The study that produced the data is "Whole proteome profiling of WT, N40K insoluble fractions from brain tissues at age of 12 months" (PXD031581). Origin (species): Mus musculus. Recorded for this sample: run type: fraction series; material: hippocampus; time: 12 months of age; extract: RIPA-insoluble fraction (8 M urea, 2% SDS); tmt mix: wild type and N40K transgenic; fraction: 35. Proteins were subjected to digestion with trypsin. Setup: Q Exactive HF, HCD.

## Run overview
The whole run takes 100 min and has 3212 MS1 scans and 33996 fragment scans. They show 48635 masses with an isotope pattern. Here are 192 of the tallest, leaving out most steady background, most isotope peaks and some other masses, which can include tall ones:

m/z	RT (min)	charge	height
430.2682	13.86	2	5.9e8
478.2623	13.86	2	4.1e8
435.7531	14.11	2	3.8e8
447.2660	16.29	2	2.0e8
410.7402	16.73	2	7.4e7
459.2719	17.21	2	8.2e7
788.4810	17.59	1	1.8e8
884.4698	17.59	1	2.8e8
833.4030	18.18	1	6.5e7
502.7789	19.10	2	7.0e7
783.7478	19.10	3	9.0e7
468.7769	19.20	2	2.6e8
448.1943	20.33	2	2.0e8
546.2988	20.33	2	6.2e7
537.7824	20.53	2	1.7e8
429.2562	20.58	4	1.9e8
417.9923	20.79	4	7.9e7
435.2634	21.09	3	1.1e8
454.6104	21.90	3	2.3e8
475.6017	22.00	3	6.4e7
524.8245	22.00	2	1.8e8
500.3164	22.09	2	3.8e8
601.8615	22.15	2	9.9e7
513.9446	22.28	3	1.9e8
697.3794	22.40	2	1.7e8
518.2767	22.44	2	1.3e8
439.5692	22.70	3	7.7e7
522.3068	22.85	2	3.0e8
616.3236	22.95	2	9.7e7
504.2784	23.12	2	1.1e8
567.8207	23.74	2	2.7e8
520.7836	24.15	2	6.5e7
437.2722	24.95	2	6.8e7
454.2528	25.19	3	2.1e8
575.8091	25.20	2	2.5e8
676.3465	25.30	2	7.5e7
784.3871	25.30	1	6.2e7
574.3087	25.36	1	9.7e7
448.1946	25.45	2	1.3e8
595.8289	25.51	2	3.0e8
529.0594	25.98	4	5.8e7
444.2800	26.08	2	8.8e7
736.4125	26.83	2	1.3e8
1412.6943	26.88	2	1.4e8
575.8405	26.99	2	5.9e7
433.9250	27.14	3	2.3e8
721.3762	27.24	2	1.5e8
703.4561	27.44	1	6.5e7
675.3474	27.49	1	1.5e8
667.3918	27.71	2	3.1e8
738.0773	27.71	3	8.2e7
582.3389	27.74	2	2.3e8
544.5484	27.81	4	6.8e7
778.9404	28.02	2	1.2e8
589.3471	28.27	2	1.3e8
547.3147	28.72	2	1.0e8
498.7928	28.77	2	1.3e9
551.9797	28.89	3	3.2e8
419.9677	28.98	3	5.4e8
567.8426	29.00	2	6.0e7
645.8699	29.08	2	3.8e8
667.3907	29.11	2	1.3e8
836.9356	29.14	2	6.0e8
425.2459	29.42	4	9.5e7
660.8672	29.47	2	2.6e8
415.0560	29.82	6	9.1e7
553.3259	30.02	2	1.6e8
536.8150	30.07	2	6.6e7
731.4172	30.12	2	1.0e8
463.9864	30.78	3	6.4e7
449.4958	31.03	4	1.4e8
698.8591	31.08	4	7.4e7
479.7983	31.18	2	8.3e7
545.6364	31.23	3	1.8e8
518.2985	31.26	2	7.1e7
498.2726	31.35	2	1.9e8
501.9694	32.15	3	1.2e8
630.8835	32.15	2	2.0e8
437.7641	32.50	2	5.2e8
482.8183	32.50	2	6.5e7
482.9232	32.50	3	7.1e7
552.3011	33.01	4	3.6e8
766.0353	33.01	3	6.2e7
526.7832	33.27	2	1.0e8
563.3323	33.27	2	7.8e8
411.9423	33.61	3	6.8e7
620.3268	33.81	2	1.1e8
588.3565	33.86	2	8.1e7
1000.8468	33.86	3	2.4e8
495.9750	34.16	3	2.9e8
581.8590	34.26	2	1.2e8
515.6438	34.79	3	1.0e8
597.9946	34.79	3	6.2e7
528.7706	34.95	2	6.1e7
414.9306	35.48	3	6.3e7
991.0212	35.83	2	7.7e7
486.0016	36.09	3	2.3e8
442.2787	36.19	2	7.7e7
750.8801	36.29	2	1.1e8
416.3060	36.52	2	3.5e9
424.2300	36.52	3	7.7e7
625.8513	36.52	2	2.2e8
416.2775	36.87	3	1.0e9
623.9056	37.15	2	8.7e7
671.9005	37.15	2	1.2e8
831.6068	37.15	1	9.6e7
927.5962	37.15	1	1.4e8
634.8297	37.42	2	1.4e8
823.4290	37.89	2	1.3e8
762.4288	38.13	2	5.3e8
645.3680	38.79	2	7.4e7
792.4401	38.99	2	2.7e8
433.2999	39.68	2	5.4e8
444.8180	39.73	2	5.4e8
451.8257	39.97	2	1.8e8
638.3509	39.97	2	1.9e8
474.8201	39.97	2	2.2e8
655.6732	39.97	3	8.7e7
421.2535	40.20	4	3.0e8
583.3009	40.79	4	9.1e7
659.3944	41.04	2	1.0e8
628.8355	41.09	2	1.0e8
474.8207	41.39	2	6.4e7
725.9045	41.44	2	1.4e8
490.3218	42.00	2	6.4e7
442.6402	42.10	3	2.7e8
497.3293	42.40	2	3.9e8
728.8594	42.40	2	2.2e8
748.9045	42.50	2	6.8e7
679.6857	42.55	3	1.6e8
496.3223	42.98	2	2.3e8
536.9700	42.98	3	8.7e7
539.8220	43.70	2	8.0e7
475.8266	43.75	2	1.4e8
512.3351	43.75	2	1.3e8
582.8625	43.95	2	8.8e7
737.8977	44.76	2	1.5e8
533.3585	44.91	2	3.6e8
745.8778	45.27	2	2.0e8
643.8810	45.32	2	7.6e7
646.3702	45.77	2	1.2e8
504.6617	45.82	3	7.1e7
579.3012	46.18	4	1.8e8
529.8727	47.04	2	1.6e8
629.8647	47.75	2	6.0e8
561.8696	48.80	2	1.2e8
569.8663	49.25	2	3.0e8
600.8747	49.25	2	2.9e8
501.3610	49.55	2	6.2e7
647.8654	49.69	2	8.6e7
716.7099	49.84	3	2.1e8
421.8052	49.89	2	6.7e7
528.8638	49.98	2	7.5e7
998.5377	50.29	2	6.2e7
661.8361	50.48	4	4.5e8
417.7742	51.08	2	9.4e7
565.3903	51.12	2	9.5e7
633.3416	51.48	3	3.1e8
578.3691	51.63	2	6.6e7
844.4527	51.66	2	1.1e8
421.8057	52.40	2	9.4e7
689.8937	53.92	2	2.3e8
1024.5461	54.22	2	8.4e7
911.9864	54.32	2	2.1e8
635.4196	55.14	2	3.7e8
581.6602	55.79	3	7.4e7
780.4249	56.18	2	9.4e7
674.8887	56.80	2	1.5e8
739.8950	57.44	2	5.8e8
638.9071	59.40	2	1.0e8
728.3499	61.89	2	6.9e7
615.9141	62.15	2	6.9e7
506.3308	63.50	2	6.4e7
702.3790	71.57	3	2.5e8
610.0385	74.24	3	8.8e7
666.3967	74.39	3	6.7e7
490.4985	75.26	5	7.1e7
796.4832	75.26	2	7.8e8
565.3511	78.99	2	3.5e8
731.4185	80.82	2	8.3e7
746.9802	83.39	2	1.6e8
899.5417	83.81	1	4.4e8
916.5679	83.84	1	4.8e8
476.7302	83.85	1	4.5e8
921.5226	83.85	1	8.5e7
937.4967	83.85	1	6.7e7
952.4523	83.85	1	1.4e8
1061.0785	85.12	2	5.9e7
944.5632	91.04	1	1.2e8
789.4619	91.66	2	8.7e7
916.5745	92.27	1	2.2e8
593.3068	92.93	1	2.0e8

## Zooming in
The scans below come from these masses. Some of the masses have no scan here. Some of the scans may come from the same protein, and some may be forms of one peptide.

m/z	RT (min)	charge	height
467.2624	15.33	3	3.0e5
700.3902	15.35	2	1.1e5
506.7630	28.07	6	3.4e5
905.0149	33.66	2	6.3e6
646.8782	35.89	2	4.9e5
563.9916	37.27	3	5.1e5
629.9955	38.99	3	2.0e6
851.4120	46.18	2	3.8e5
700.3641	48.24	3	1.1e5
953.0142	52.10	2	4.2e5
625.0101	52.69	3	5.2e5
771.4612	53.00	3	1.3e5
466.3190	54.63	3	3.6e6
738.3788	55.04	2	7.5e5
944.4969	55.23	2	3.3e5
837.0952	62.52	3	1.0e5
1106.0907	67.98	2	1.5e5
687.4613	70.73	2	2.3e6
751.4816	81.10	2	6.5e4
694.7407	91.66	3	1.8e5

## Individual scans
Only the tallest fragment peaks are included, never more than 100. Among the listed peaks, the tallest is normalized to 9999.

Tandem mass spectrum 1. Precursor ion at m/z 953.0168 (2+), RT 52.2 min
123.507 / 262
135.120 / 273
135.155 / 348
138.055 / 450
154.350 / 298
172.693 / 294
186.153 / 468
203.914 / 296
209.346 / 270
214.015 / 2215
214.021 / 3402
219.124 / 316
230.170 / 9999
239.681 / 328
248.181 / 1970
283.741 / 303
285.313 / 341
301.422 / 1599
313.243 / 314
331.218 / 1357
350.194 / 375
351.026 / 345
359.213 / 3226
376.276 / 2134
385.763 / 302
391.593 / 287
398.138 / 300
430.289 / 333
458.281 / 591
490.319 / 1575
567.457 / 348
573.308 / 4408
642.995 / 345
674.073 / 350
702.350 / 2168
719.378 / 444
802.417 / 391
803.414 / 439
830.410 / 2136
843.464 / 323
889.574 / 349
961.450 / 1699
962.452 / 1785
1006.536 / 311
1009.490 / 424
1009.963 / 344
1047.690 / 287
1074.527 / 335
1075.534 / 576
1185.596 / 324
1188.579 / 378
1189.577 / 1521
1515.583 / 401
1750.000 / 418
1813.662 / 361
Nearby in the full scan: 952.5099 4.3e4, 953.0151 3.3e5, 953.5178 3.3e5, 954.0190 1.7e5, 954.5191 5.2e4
Explained peaks: y(1) = 376.276; y(2) = 490.319; b(1) = 359.213; b(2) = 458.281; b(3) = 573.308; b(4) = 702.350; b(5) = 830.410; b(6) = 961.450; b(7) = 1074.527; b(8) = 1188.579; a(1) = 331.218; a(2) = 430.289; a(5) = 802.417; intact tag = 230.170; b(6)+i = 962.452
Call: [TMT6plex]-EVDEQMLNVQNK[TMT6plex] (prob. 99%)
Protein: Tubulin beta-4B chain (Tubb4b, P68372) (or a close relative)

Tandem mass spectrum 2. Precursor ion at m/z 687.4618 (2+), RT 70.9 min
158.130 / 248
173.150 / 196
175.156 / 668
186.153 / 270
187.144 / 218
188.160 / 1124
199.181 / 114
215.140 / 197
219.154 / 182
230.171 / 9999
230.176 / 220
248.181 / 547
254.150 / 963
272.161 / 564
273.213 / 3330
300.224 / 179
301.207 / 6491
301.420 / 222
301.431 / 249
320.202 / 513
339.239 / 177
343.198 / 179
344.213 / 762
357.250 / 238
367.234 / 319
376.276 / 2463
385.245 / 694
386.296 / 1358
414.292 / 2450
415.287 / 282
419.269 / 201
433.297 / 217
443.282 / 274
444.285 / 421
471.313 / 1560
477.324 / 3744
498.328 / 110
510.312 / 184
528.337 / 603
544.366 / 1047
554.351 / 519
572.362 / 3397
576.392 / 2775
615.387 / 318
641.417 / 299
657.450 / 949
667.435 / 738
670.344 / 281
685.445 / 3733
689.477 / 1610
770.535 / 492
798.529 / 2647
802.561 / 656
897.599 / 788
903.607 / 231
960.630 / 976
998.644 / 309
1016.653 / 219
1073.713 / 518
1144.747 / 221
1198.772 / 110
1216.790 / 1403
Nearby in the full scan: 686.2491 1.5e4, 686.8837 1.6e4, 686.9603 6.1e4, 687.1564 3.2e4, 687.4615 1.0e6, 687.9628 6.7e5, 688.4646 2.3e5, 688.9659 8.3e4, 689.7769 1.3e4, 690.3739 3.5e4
Explained peaks: y(1) = 376.276; y(2) = 477.324; y(3) = 576.392; y(4) = 689.477; y(5) = 802.561; y(6) = 903.607; y(7) = 960.630; y(8) = 1073.713; b(1) = 301.207; b(2) = 414.292; b(3) = 471.313; b(4) = 572.362; b(5) = 685.445; b(6) = 798.529; b(7) = 897.599; b(8) = 998.644; b(4)-H2O = 554.351; b(5)-H2O = 667.435; a(1) = 273.213; a(2) = 386.296; a(4) = 544.366; a(5) = 657.450; a(6) = 770.535; int. TL-CO = 187.144; int. TL = 215.140; int. IGT-H2O = 254.150; int. IGT = 272.161; int. IGTL = 385.245; intact tag = 230.171
Call: [TMT6plex]-AIGTLIVTK[TMT6plex] (prob. 99%)
Protein: Protein-glutamine gamma-glutamyltransferase K (Tgm1, Q9JLF6)

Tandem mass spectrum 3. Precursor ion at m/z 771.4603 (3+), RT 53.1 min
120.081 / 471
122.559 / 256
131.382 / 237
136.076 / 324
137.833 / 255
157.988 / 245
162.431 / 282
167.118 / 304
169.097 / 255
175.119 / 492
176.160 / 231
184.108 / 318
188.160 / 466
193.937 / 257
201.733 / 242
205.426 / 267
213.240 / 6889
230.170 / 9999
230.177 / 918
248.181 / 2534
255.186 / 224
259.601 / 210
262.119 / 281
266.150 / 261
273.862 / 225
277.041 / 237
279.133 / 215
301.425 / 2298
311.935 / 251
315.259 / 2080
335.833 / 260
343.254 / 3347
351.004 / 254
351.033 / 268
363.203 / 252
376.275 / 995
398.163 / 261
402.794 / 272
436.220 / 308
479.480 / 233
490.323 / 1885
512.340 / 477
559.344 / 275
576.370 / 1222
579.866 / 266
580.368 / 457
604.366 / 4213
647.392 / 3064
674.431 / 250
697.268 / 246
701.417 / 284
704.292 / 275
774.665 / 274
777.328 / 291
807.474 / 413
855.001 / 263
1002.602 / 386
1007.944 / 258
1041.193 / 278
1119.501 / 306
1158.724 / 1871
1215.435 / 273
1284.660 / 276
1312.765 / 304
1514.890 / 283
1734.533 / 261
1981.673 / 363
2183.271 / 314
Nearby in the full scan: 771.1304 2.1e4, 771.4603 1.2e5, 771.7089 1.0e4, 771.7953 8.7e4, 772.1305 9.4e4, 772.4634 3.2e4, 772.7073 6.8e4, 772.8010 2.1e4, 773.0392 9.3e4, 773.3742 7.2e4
Explained peaks: y(1) = 376.275; y(4) = 647.392; y(7) = 1158.724; y(7)(2+) = 579.866; y(11) = 1514.890; y(13)(2+) = 855.001; b(1) = 343.254; b(2) = 490.323; b(3) = 604.366; b(4) = 701.417; a(1) = 315.259; a(3) = 576.370; int. PPA = 266.150; int. PPPA = 363.203; int. PGK[TMT6plex] = 512.340; immonium F = 120.081; intact tag = 230.170
Call: [TMT6plex]-LFNPPPASTPGK[TMT6plex]PSSK[TMT6plex] (prob. 99%)
Protein: Transmembrane anterior posterior transformation protein 1 (Tapt1, Q4VBD2)

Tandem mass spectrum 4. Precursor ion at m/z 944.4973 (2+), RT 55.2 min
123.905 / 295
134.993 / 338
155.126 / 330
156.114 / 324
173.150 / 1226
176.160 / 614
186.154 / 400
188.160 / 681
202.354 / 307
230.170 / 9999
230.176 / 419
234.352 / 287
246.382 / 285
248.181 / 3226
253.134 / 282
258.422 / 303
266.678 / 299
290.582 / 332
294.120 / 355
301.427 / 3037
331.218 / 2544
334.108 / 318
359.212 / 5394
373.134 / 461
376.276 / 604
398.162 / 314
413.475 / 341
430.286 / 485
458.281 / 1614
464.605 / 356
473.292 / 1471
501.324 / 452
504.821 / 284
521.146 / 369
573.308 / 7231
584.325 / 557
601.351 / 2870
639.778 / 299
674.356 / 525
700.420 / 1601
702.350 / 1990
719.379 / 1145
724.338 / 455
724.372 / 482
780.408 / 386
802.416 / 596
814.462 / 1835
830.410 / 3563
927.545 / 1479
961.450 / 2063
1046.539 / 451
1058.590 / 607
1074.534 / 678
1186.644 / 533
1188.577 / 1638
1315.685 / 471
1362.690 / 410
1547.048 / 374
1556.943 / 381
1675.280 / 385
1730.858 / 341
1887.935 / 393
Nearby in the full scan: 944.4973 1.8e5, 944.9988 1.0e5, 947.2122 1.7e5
Against scan 1, the neutral mass is about 17.04 Da lighter. The peaks in common include scan 1's b(2), b(3), b(4), b(5), b(6), b(7), b(8) and y(1).
Explained peaks: y(1) = 376.276; y(2) = 473.292; y(3) = 601.351; y(4) = 700.420; y(5) = 814.462; y(6) = 927.545; y(7) = 1058.590; y(8) = 1186.644; y(9) = 1315.685; b(1) = 359.212; b(2) = 458.281; b(3) = 573.308; b(4) = 702.350; b(5) = 830.410; b(6) = 961.450; b(7) = 1074.534; b(8) = 1188.577; y(3)-NH3 = 584.325; a(1) = 331.218; a(2) = 430.286; a(4) = 674.356; a(5) = 802.416; a(7) = 1046.539; int. DEQ = 373.134; intact tag = 230.170
Call: [TMT6plex]-EVDEQMLNVQN[Ammonia-loss]K[TMT6plex] (prob. 75%)
Protein: Tubulin beta-4B chain (Tubb4b, P68372) (or a close relative), if the peptide is right

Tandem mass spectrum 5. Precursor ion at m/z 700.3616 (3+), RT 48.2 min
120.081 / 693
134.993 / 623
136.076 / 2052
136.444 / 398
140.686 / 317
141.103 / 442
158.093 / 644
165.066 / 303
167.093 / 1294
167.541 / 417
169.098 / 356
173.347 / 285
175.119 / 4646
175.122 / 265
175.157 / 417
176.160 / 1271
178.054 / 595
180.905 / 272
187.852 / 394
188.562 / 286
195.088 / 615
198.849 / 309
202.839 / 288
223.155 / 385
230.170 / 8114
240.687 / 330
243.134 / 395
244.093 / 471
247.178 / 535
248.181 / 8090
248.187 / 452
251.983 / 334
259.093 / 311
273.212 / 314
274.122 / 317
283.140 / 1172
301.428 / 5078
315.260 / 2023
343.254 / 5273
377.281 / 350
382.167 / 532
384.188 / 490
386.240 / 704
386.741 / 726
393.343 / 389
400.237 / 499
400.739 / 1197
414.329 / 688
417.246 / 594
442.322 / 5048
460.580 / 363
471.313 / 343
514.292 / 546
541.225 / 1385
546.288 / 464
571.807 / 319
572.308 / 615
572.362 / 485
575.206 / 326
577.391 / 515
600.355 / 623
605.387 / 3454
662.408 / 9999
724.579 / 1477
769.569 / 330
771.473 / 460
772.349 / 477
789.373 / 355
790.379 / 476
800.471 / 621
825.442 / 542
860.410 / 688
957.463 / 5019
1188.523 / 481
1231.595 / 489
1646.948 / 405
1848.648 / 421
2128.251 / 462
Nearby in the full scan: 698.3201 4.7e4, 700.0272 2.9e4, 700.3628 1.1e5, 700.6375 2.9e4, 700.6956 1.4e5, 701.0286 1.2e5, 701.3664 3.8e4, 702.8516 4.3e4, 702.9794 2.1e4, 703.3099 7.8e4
Explained peaks: y(1) = 175.119; y(3) = 417.246; y(4) = 546.288; y(6) = 789.373; y(7) = 860.410; y(8) = 957.463; b(1) = 343.254; b(2) = 442.322; b(3) = 605.387; b(4) = 662.408; b(5)(2+) = 400.237; b(7)(2+) = 514.292; b(8)(2+) = 571.807; y(1)-NH3 = 158.093; y(6)-NH3 = 772.349; a(1) = 315.260; a(2) = 414.329; a(3) = 577.391; int. PA-CO = 141.103; int. GH-CO = 167.093; int. PA = 169.098; int. GH = 195.088; int. EI = 243.134; int. NQ[Deamidated] = 244.093; int. Q[Deamidated]E = 259.093; int. PAN = 283.140; int. PANQ[Deamidated]E = 541.225; immonium Y = 136.076; intact tag = 230.170
Call: [TMT6plex]-IVYGHLDDPANQ[Deamidated]EIER (prob. 85%); [TMT6plex]-IVYGHLDDPAN[Deamidated]QEIER (prob. 15%)
The fragments leave the site open.
Protein: Aconitate hydratase, mitochondrial (Aco2, Q99KI0)

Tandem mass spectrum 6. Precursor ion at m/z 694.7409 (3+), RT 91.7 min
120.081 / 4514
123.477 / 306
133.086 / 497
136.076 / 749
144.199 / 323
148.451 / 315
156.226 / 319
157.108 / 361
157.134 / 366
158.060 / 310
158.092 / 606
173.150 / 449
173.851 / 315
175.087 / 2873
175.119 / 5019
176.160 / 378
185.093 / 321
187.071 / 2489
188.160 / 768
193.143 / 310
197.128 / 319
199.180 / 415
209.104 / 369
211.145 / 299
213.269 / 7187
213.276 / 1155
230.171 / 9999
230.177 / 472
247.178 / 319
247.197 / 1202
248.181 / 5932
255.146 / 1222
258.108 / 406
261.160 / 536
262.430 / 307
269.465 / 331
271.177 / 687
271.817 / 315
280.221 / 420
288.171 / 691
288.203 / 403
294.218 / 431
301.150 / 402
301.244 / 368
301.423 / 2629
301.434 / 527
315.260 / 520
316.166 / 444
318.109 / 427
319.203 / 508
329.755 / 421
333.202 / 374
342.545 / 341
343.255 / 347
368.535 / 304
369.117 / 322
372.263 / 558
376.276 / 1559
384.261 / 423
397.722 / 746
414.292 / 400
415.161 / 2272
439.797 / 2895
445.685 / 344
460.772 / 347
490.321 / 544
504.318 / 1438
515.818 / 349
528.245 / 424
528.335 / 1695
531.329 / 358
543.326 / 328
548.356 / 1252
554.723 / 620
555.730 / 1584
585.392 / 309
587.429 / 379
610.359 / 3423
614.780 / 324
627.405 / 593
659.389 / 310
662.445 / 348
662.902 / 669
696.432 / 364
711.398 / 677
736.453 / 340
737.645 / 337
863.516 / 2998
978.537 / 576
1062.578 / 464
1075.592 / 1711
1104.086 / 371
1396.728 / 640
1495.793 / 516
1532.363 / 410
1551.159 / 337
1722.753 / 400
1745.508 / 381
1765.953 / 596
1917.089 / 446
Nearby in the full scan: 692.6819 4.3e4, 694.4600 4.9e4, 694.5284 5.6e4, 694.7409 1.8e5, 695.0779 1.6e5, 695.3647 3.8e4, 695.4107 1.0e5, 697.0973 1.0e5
Explained peaks: y(1) = 175.119; y(2) = 288.203; y(4) = 548.356; y(6) = 863.516; y(7) = 978.537; y(8) = 1075.592; y(11) = 1396.728; y(12) = 1495.793; b(1) = 587.429; b(1)(2+) = 294.218; b(3)(2+) = 372.263; b(5)(2+) = 504.318; b(7)(2+) = 610.359; b(8)(2+) = 711.398; y(1)-H2O = 157.108; y(1)-NH3 = 158.092; y(2)-NH3 = 271.177; y(3)-NH3 = 384.261; y(4)-NH3 = 531.329; int. PDW[Oxidation] = 415.161; int. PDW[Oxidation]I = 528.245; immonium F = 120.081; immonium Y = 136.076; intact tag = 230.171
Call: [TMT6plex]-K[TMT6plex]VGYTPDW[Oxidation]IFLLR (prob. 90%)
Protein: Clathrin heavy chain 1 (Cltc, Q68FD5)

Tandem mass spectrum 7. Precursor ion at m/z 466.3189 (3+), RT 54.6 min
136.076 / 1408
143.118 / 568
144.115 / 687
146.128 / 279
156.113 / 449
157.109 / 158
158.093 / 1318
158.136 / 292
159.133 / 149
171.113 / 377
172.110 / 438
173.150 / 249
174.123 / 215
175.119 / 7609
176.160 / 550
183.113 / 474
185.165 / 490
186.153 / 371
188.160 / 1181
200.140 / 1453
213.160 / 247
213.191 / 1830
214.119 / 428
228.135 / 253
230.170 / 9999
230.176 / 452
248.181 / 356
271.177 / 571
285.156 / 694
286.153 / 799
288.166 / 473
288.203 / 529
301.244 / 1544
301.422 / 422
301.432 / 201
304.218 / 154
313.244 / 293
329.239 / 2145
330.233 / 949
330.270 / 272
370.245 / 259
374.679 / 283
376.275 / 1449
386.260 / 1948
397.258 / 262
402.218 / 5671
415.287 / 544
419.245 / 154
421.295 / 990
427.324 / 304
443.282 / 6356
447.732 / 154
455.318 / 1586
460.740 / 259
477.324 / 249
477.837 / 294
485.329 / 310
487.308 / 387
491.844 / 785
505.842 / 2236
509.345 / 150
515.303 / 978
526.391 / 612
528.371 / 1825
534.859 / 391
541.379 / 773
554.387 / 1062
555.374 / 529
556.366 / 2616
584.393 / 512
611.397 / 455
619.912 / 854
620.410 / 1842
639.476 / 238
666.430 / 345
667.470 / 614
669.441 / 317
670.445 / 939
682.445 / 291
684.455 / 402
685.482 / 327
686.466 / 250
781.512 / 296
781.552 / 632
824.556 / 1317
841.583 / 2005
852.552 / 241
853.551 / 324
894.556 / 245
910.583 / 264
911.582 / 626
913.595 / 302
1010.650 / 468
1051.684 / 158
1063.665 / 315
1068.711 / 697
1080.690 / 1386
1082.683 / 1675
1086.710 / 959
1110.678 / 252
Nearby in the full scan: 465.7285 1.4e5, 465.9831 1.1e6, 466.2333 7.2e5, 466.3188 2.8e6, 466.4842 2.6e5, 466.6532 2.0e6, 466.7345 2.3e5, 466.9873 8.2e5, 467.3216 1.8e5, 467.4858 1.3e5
Explained peaks: y(1) = 175.119; y(2) = 288.203; y(5) = 841.583; y(5)(2+) = 421.295; y(6)(2+) = 477.837; y(7) = 1068.711; y(7)(2+) = 534.859; b(1) = 329.239; b(2) = 443.282; b(3) = 556.366; b(5)(2+) = 505.842; b(6)(2+) = 555.374; y(1)-H2O = 157.109; y(1)-NH3 = 158.093; y(2)-NH3 = 271.177; y(3)-NH3 = 370.245; y(5)-NH3 = 824.556; y(7)-NH3 = 1051.684; a(1) = 301.244; a(2) = 415.287; a(3) = 528.371; int. PK[TMT6plex]V = 554.387; int. IPK[TMT6plex]V = 667.470; int. NIPK[TMT6plex] = 682.445; intact tag = 230.170
Call: [TMT6plex]-VNIPK[TMT6plex]VLR (prob. 99%)
Protein: Clathrin heavy chain 1 (Cltc, Q68FD5)

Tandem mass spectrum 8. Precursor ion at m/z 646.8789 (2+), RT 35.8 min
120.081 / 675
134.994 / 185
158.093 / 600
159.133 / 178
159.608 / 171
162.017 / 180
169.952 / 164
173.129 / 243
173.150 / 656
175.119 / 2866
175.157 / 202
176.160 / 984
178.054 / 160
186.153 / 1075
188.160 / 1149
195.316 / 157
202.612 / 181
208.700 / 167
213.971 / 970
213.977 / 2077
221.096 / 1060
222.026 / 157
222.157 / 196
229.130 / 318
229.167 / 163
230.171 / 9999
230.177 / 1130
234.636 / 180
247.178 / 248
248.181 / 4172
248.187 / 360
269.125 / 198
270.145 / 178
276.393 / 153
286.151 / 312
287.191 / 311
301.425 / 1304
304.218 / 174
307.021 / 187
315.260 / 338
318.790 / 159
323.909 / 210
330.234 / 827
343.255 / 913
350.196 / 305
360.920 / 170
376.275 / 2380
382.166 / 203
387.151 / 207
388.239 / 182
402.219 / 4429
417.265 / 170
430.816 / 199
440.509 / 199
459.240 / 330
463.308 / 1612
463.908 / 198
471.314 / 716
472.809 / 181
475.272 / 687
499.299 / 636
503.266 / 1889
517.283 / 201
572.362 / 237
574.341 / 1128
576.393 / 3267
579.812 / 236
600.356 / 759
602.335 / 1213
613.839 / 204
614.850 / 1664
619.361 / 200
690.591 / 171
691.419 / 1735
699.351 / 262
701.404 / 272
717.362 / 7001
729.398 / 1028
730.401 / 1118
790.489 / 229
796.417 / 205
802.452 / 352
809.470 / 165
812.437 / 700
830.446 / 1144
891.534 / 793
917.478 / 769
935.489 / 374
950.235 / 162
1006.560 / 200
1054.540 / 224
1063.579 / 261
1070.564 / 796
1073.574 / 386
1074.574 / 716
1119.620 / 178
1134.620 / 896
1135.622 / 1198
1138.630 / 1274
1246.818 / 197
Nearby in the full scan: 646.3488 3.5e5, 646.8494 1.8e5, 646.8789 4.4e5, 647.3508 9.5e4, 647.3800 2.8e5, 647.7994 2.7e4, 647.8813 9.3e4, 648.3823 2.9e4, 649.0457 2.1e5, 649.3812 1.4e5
Explained peaks: y(1) = 376.275; y(2) = 463.308; y(3) = 576.393; y(4) = 691.419; y(5) = 790.489; y(6) = 891.534; y(7) = 1006.560; b(1) = 287.191; b(2) = 402.219; b(3) = 503.266; b(4) = 602.335; b(5) = 717.362; b(6) = 830.446; b(7) = 917.478; b(5)-H2O = 699.351; b(6)-H2O = 812.437; a(3) = 475.272; a(4) = 574.341; a(6) = 802.452; intact tag = 230.171
Call: [TMT6plex]-GDTVDLSK[TMT6plex] (prob. 99%)
Protein: Alpha-N-acetylglucosaminidase (Naglu, O88325)

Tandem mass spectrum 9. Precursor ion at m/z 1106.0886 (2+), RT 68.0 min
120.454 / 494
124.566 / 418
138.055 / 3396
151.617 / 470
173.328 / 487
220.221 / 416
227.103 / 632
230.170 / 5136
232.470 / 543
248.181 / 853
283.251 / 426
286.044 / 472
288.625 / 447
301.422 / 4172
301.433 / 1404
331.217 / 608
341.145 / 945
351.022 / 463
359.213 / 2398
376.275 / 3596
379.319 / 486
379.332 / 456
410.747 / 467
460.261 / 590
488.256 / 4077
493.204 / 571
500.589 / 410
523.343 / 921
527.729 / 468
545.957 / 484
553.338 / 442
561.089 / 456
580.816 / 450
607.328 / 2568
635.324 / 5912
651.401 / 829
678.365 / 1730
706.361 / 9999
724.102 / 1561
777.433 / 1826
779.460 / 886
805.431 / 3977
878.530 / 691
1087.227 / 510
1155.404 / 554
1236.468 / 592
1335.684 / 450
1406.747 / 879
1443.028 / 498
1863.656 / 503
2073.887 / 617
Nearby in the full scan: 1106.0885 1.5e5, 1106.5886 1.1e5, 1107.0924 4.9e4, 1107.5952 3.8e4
Explained peaks: y(1) = 376.275; y(2) = 523.343; y(3) = 651.401; y(4) = 779.460; y(5) = 878.530; y(10) = 1406.747; b(1) = 359.213; b(2) = 488.256; b(3) = 635.324; b(4) = 706.361; b(5) = 805.431; a(1) = 331.217; a(2) = 460.261; a(3) = 607.328; a(4) = 678.365; a(5) = 777.433; int. PE = 227.103; int. PEN = 341.145; intact tag = 230.170
Call: [TMT6plex]-EEFAVPENSTVQQFK[TMT6plex] (prob. 99%)
Protein: Ubiquilin-2 (Ubqln2, Q9QZM0)

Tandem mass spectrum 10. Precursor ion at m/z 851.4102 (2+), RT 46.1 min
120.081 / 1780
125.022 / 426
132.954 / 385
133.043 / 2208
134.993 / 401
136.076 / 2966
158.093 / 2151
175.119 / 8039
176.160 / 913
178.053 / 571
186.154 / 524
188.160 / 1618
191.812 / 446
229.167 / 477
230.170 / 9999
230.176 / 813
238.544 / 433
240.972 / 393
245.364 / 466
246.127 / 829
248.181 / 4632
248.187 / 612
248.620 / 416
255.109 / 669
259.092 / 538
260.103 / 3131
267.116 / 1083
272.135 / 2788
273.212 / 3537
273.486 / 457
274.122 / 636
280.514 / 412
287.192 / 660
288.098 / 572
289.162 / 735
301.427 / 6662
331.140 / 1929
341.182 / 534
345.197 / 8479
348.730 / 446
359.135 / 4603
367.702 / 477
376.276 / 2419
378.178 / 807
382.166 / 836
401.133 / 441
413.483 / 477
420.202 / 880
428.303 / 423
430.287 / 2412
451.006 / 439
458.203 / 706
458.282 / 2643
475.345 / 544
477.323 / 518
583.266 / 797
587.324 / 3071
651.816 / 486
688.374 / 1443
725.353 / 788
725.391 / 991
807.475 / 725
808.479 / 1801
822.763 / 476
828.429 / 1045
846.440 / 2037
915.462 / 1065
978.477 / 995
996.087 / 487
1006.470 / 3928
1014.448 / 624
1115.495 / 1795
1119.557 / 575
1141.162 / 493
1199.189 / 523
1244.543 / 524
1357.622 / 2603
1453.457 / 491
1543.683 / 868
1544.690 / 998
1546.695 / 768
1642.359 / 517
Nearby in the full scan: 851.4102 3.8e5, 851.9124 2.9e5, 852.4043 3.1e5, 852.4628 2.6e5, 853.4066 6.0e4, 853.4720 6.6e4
Explained peaks: y(1) = 175.119; y(2) = 289.162; y(3) = 420.202; y(4) = 583.266; y(8) = 1014.448; y(9) = 1115.495; y(10) = 1244.543; y(11) = 1357.622; b(1) = 345.197; b(2) = 458.282; b(3) = 587.324; b(4) = 688.374; b(6) = 846.440; b(7) = 1006.470; b(8) = 1119.557; y(1)-NH3 = 158.093; y(2)-NH3 = 272.135; b(6)-H2O = 828.429; a(2) = 430.287; a(7) = 978.477; immonium C(cam) = 133.043; immonium Y = 136.076; intact tag = 230.170
Call: [TMT6plex]-DLETGTC[Carbamidomethyl]IYMNR (prob. 99%)
Protein: Clathrin heavy chain 1 (Cltc, Q68FD5)

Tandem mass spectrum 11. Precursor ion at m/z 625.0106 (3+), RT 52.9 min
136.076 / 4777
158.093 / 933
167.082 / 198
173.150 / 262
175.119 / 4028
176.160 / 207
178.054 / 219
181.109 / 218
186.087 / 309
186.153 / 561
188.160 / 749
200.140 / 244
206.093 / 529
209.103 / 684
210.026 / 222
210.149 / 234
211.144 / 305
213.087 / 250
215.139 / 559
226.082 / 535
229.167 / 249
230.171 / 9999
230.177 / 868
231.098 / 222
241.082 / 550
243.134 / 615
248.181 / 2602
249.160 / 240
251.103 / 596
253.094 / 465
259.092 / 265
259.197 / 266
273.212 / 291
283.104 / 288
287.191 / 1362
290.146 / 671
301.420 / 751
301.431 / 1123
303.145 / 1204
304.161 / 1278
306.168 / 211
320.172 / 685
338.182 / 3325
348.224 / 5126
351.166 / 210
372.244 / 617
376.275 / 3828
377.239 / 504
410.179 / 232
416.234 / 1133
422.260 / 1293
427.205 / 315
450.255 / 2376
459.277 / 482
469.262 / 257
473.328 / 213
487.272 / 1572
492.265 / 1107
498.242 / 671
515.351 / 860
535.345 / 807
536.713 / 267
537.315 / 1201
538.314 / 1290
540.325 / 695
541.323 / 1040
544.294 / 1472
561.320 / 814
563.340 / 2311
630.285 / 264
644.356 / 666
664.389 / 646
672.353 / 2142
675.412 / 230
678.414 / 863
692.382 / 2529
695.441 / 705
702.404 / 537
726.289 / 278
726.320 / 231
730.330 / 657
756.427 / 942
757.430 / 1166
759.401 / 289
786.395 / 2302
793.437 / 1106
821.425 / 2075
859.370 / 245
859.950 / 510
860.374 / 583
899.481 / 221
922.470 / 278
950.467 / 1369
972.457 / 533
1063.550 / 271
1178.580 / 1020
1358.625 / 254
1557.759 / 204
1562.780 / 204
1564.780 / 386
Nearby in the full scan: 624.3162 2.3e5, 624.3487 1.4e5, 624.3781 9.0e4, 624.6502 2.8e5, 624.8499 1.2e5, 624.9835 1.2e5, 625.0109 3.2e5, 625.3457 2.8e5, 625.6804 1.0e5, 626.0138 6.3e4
Explained peaks: y(1) = 376.275; y(3) = 695.441; y(3)(2+) = 348.224; b(1) = 287.191; b(2) = 450.255; b(3) = 563.340; b(4) = 692.382; b(5) = 821.425; b(6) = 950.467; b(7) = 1063.550; b(8) = 1178.580; y(2)-NH3 = 515.351; y(3)-NH3 = 678.414; y(4)-NH3 = 793.437; a(1) = 259.197; a(2) = 422.260; a(3) = 535.345; a(4) = 664.389; a(6) = 922.470; immonium Y = 136.076; intact tag = 230.171
Call: [TMT6plex]-GYLEEELDYRK[TMT6plex] (prob. 99%)
Protein: Janus kinase and microtubule interacting protein 2 (Jakmip2, D3YXK0)
Likely interfering peptide: [TMT6plex]-GEAGQNLLETMAHDR (3+), giving y(1) = 175.119; y(2) = 290.146; b(2) = 416.234; y(3) = 427.205; b(3) = 487.272; y(4) = 498.242; b(4) = 544.294; b(5) = 672.353; y(6) = 730.330; b(6) = 786.395; y(7) = 859.370; b(7) = 899.481; y(8) = 972.457

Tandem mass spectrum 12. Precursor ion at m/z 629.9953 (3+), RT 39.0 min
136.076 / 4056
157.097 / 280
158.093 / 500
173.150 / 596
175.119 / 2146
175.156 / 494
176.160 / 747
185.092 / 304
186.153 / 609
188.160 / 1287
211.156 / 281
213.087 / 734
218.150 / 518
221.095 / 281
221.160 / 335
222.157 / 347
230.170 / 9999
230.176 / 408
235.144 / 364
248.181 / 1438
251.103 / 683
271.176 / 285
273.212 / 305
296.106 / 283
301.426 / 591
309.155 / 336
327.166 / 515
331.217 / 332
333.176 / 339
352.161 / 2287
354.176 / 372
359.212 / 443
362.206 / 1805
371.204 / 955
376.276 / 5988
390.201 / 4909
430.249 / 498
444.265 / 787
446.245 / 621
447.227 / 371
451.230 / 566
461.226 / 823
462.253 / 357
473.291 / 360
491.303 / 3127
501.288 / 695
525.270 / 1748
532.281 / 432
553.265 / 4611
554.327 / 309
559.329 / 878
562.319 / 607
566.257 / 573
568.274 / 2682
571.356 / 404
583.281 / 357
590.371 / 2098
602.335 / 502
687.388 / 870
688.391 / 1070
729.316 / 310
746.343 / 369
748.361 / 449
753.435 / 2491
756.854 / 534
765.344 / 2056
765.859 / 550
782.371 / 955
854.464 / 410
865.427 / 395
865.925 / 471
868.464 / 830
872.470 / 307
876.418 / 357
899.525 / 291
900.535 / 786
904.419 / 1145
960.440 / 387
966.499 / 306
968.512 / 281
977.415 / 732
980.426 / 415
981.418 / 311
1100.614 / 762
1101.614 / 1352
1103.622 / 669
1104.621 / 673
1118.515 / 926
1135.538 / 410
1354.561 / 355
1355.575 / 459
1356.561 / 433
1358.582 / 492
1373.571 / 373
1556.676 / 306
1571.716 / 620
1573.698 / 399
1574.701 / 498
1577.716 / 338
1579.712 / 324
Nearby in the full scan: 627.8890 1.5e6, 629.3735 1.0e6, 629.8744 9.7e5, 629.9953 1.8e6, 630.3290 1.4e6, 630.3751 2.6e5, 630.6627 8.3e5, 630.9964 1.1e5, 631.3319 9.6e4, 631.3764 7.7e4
Explained peaks: y(1) = 376.276; y(2) = 491.303; y(3) = 590.371; y(4) = 753.435; y(5) = 868.464; y(7)(2+) = 562.319; b(1) = 390.201; b(2) = 553.265; b(4) = 765.344; b(5)(2+) = 461.226; b(7) = 1135.538; b(7)(2+) = 568.274; b(10)(2+) = 756.854; y(2)-H2O = 473.291; b(5)-NH3 = 904.419; b(7)-NH3 = 1118.515; a(1) = 362.206; a(2) = 525.270; int. PD-CO = 185.092; int. PD = 213.087; int. DRV = 371.204; int. PDRVD = 583.281; int. PDRVDY = 746.343; immonium Y = 136.076; intact tag = 230.170
Call: [TMT6plex]-C[Carbamidomethyl]YPDRVDYVDK[TMT6plex] (prob. 99%)
Protein: Vacuolar protein sorting-associated protein 35 (Vps35, Q9EQH3)

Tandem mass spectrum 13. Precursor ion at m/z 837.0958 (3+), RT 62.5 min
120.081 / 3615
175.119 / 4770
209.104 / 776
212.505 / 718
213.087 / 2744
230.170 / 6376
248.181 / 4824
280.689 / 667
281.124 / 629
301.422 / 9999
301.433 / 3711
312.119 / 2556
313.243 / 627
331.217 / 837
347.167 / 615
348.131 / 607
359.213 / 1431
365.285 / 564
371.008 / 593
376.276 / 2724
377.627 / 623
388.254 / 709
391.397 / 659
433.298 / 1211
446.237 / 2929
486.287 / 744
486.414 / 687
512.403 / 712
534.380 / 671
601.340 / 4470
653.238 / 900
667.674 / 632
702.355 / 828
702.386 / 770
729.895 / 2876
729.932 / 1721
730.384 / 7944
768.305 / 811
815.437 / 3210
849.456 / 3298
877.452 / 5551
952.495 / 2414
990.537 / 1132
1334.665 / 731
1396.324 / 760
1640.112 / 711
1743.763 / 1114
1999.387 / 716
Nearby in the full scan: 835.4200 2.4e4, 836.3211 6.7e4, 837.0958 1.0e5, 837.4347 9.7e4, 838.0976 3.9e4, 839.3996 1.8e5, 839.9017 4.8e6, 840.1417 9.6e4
Explained peaks: y(1) = 175.119; y(3) = 347.167; y(4) = 446.237; y(6) = 702.355; y(7) = 815.437; y(8) = 952.495; b(1) = 359.213; b(3) = 601.340; b(4) = 730.384; b(5) = 877.452; b(6) = 990.537; a(1) = 331.217; a(4) = 702.386; a(5) = 849.456; int. AH = 209.104; immonium F = 120.081; intact tag = 230.170
Call: [TMT6plex]-ELEEFINGPNNAHIQQVGDR (prob. 99%)
Protein: Clathrin heavy chain 1 (Cltc, Q68FD5)

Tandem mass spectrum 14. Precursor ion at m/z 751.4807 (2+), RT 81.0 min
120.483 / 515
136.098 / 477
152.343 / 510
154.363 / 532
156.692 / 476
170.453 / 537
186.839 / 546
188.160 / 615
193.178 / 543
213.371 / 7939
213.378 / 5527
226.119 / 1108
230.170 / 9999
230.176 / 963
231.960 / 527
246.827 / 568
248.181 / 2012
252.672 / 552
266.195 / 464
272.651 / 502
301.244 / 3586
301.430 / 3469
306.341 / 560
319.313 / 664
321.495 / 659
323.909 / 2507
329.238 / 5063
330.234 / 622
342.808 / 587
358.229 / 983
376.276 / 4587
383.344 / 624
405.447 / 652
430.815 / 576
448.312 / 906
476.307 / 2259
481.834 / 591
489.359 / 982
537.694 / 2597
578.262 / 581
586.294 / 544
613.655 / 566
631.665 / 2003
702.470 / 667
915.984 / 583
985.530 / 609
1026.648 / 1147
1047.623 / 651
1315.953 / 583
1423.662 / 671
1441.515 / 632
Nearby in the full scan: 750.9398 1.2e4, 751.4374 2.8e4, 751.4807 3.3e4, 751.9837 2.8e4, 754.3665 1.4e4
Explained peaks: y(1) = 376.276; y(2) = 489.359; y(4) = 702.470; y(7) = 1026.648; b(1) = 329.238; b(2) = 476.307; a(1) = 301.244; a(2) = 448.312; intact tag = 230.170
Call: [TMT6plex]-VFPQVNVIK[TMT6plex] (prob. 95%)
Protein: Alpha-N-acetylglucosaminidase (Naglu, O88325)

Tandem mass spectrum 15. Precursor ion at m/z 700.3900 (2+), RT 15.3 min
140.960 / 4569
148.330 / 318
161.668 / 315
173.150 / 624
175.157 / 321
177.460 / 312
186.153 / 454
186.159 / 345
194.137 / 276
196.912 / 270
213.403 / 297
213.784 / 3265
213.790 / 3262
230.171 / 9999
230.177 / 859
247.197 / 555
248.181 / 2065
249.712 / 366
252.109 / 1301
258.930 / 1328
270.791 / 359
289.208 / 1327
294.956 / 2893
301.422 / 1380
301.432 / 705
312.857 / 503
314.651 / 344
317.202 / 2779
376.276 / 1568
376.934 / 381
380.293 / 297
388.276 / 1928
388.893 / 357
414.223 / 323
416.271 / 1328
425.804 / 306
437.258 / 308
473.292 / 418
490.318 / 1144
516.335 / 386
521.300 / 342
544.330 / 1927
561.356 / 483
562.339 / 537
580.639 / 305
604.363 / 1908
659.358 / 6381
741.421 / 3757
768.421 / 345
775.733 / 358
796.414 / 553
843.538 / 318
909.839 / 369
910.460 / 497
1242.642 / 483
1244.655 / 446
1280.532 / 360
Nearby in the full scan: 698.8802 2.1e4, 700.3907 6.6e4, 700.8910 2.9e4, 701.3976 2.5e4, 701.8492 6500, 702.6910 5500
Explained peaks: y(1) = 376.276; y(2) = 490.318; y(3) = 604.363; y(4) = 741.421; b(1) = 317.202; b(2) = 416.271; b(3) = 544.330; b(4) = 659.358; b(5) = 796.414; b(6) = 910.460; y(2)-NH3 = 473.292; a(1) = 289.208; a(2) = 388.276; a(3) = 516.335; a(5) = 768.421; intact tag = 230.171
Call: [TMT6plex]-SVQN[Deamidated]HNNK[TMT6plex] (prob. 99%)
Protein: Clathrin heavy chain 1 (Cltc, Q68FD5)

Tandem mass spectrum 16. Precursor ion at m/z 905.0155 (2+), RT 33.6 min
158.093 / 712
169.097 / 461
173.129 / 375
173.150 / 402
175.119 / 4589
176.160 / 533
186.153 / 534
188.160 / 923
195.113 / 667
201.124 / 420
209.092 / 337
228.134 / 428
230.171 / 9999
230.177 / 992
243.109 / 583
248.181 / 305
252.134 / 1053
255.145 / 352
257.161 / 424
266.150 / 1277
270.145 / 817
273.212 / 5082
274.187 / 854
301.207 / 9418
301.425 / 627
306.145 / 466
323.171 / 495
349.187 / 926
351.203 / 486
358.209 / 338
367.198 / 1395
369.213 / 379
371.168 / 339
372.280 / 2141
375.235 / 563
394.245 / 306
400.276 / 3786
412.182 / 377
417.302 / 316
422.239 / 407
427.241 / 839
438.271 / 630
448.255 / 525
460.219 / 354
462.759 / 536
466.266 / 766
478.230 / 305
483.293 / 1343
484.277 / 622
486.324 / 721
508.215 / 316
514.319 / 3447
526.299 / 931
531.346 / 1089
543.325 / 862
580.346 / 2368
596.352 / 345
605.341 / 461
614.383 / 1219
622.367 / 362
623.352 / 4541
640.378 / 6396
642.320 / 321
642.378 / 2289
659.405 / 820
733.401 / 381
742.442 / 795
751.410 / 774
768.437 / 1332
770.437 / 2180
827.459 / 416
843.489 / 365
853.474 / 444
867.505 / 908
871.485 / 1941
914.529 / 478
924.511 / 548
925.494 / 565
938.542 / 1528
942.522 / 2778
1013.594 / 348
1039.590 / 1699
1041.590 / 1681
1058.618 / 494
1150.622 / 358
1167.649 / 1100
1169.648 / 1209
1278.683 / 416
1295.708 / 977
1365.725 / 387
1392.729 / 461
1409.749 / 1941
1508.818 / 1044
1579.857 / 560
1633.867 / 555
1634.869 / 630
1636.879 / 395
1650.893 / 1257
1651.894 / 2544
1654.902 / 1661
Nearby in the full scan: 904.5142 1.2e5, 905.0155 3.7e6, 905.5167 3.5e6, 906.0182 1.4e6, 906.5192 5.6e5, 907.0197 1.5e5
Explained peaks: y(1) = 175.119; y(2) = 274.187; y(3) = 375.235; y(5) = 543.325; y(6) = 640.378; y(7) = 768.437; y(8) = 867.505; y(9) = 938.542; y(10) = 1039.590; y(11) = 1167.649; y(12) = 1295.708; y(13) = 1409.749; y(14) = 1508.818; b(1) = 301.207; b(2) = 400.276; b(3) = 514.319; b(4) = 642.378; b(5) = 770.437; b(6) = 871.485; b(7) = 942.522; b(8) = 1041.590; b(9) = 1169.648; y(1)-NH3 = 158.093; y(2)-NH3 = 257.161; y(3)-NH3 = 358.209; y(5)-NH3 = 526.299; y(6)-H2O = 622.367; y(6)-NH3 = 623.352; y(7)-NH3 = 751.410; y(11)-NH3 = 1150.622; y(12)-NH3 = 1278.683; y(13)-NH3 = 1392.729; b(6)-H2O = 853.474; b(7)-H2O = 924.511; b(7)-NH3 = 925.494; a(1) = 273.212; a(2) = 372.280; a(3) = 486.324; a(4) = 614.383; a(5) = 742.442; a(6) = 843.489; a(7) = 914.529; a(8) = 1013.594; int. PA = 169.097; int. TV-CO = 173.129; int. PP = 195.113; int. TV = 201.124; int. VQ = 228.134; int. NQ = 243.109; int. PAT-H2O = 252.134; int. PPA = 266.150; int. PAT = 270.145; int. QPP = 323.171; int. PPAT = 367.198; int. PATV = 369.213; int. NQQ = 371.168; int. VQPP = 422.239; int. PPATV = 466.266; intact tag = 230.171
Call: [TMT6plex]-AVNQQTAVQPPATVR (prob. 99%)
Protein: Aminopeptidase N (Anpep, P97449)

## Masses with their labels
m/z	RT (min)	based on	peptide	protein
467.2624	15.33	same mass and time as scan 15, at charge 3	[TMT6plex]-SVQN[Deamidated]HNNK[TMT6plex]	Cltc
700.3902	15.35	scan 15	[TMT6plex]-SVQN[Deamidated]HNNK[TMT6plex]	Cltc
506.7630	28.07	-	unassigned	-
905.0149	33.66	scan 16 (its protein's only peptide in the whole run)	[TMT6plex]-AVNQQTAVQPPATVR	Anpep (rests on one peptide)
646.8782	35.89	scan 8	[TMT6plex]-GDTVDLSK[TMT6plex]	Naglu
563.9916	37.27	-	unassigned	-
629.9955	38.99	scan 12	[TMT6plex]-C[Carbamidomethyl]YPDRVDYVDK[TMT6plex]	Vps35
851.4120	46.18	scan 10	[TMT6plex]-DLETGTC[Carbamidomethyl]IYMNR	Cltc
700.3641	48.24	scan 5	[TMT6plex]-IVYGHLDDPANQ[Deamidated]EIER (site uncertain)	Aco2
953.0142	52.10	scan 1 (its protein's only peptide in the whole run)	[TMT6plex]-EVDEQMLNVQNK[TMT6plex]	Tubb4b (or a close relative) (rests on one peptide)
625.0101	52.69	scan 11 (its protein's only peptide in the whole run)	[TMT6plex]-GYLEEELDYRK[TMT6plex]	Jakmip2 (rests on one peptide)
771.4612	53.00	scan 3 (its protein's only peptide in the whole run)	[TMT6plex]-LFNPPPASTPGK[TMT6plex]PSSK[TMT6plex]	Tapt1 (rests on one peptide)
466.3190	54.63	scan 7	[TMT6plex]-VNIPK[TMT6plex]VLR	Cltc
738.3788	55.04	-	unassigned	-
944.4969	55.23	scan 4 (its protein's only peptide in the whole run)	[TMT6plex]-EVDEQMLNVQN[Ammonia-loss]K[TMT6plex] (uncertain)	Tubb4b (or a close relative), if the peptide is right (rests on one peptide)
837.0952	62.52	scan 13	[TMT6plex]-ELEEFINGPNNAHIQQVGDR	Cltc
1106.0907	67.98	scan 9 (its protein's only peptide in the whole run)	[TMT6plex]-EEFAVPENSTVQQFK[TMT6plex]	Ubqln2 (rests on one peptide)
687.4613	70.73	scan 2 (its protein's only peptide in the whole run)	[TMT6plex]-AIGTLIVTK[TMT6plex]	Tgm1 (rests on one peptide)
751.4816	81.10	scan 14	[TMT6plex]-VFPQVNVIK[TMT6plex]	Naglu
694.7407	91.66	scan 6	[TMT6plex]-K[TMT6plex]VGYTPDW[Oxidation]IFLLR	Cltc

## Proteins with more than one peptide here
- Scans 6, 7, 10, 13 and 15: 5 peptides of Clathrin heavy chain 1 (Cltc, Q68FD5). These scans cover residues 286-297, 507-519, 1185-1204, 1343-1350 and 1454-1461 of its 1675 residues.
- Scans 8 and 14: 2 peptides of Alpha-N-acetylglucosaminidase (Naglu, O88325). These scans cover residues 254-262 and 719-726 of its 739 residues.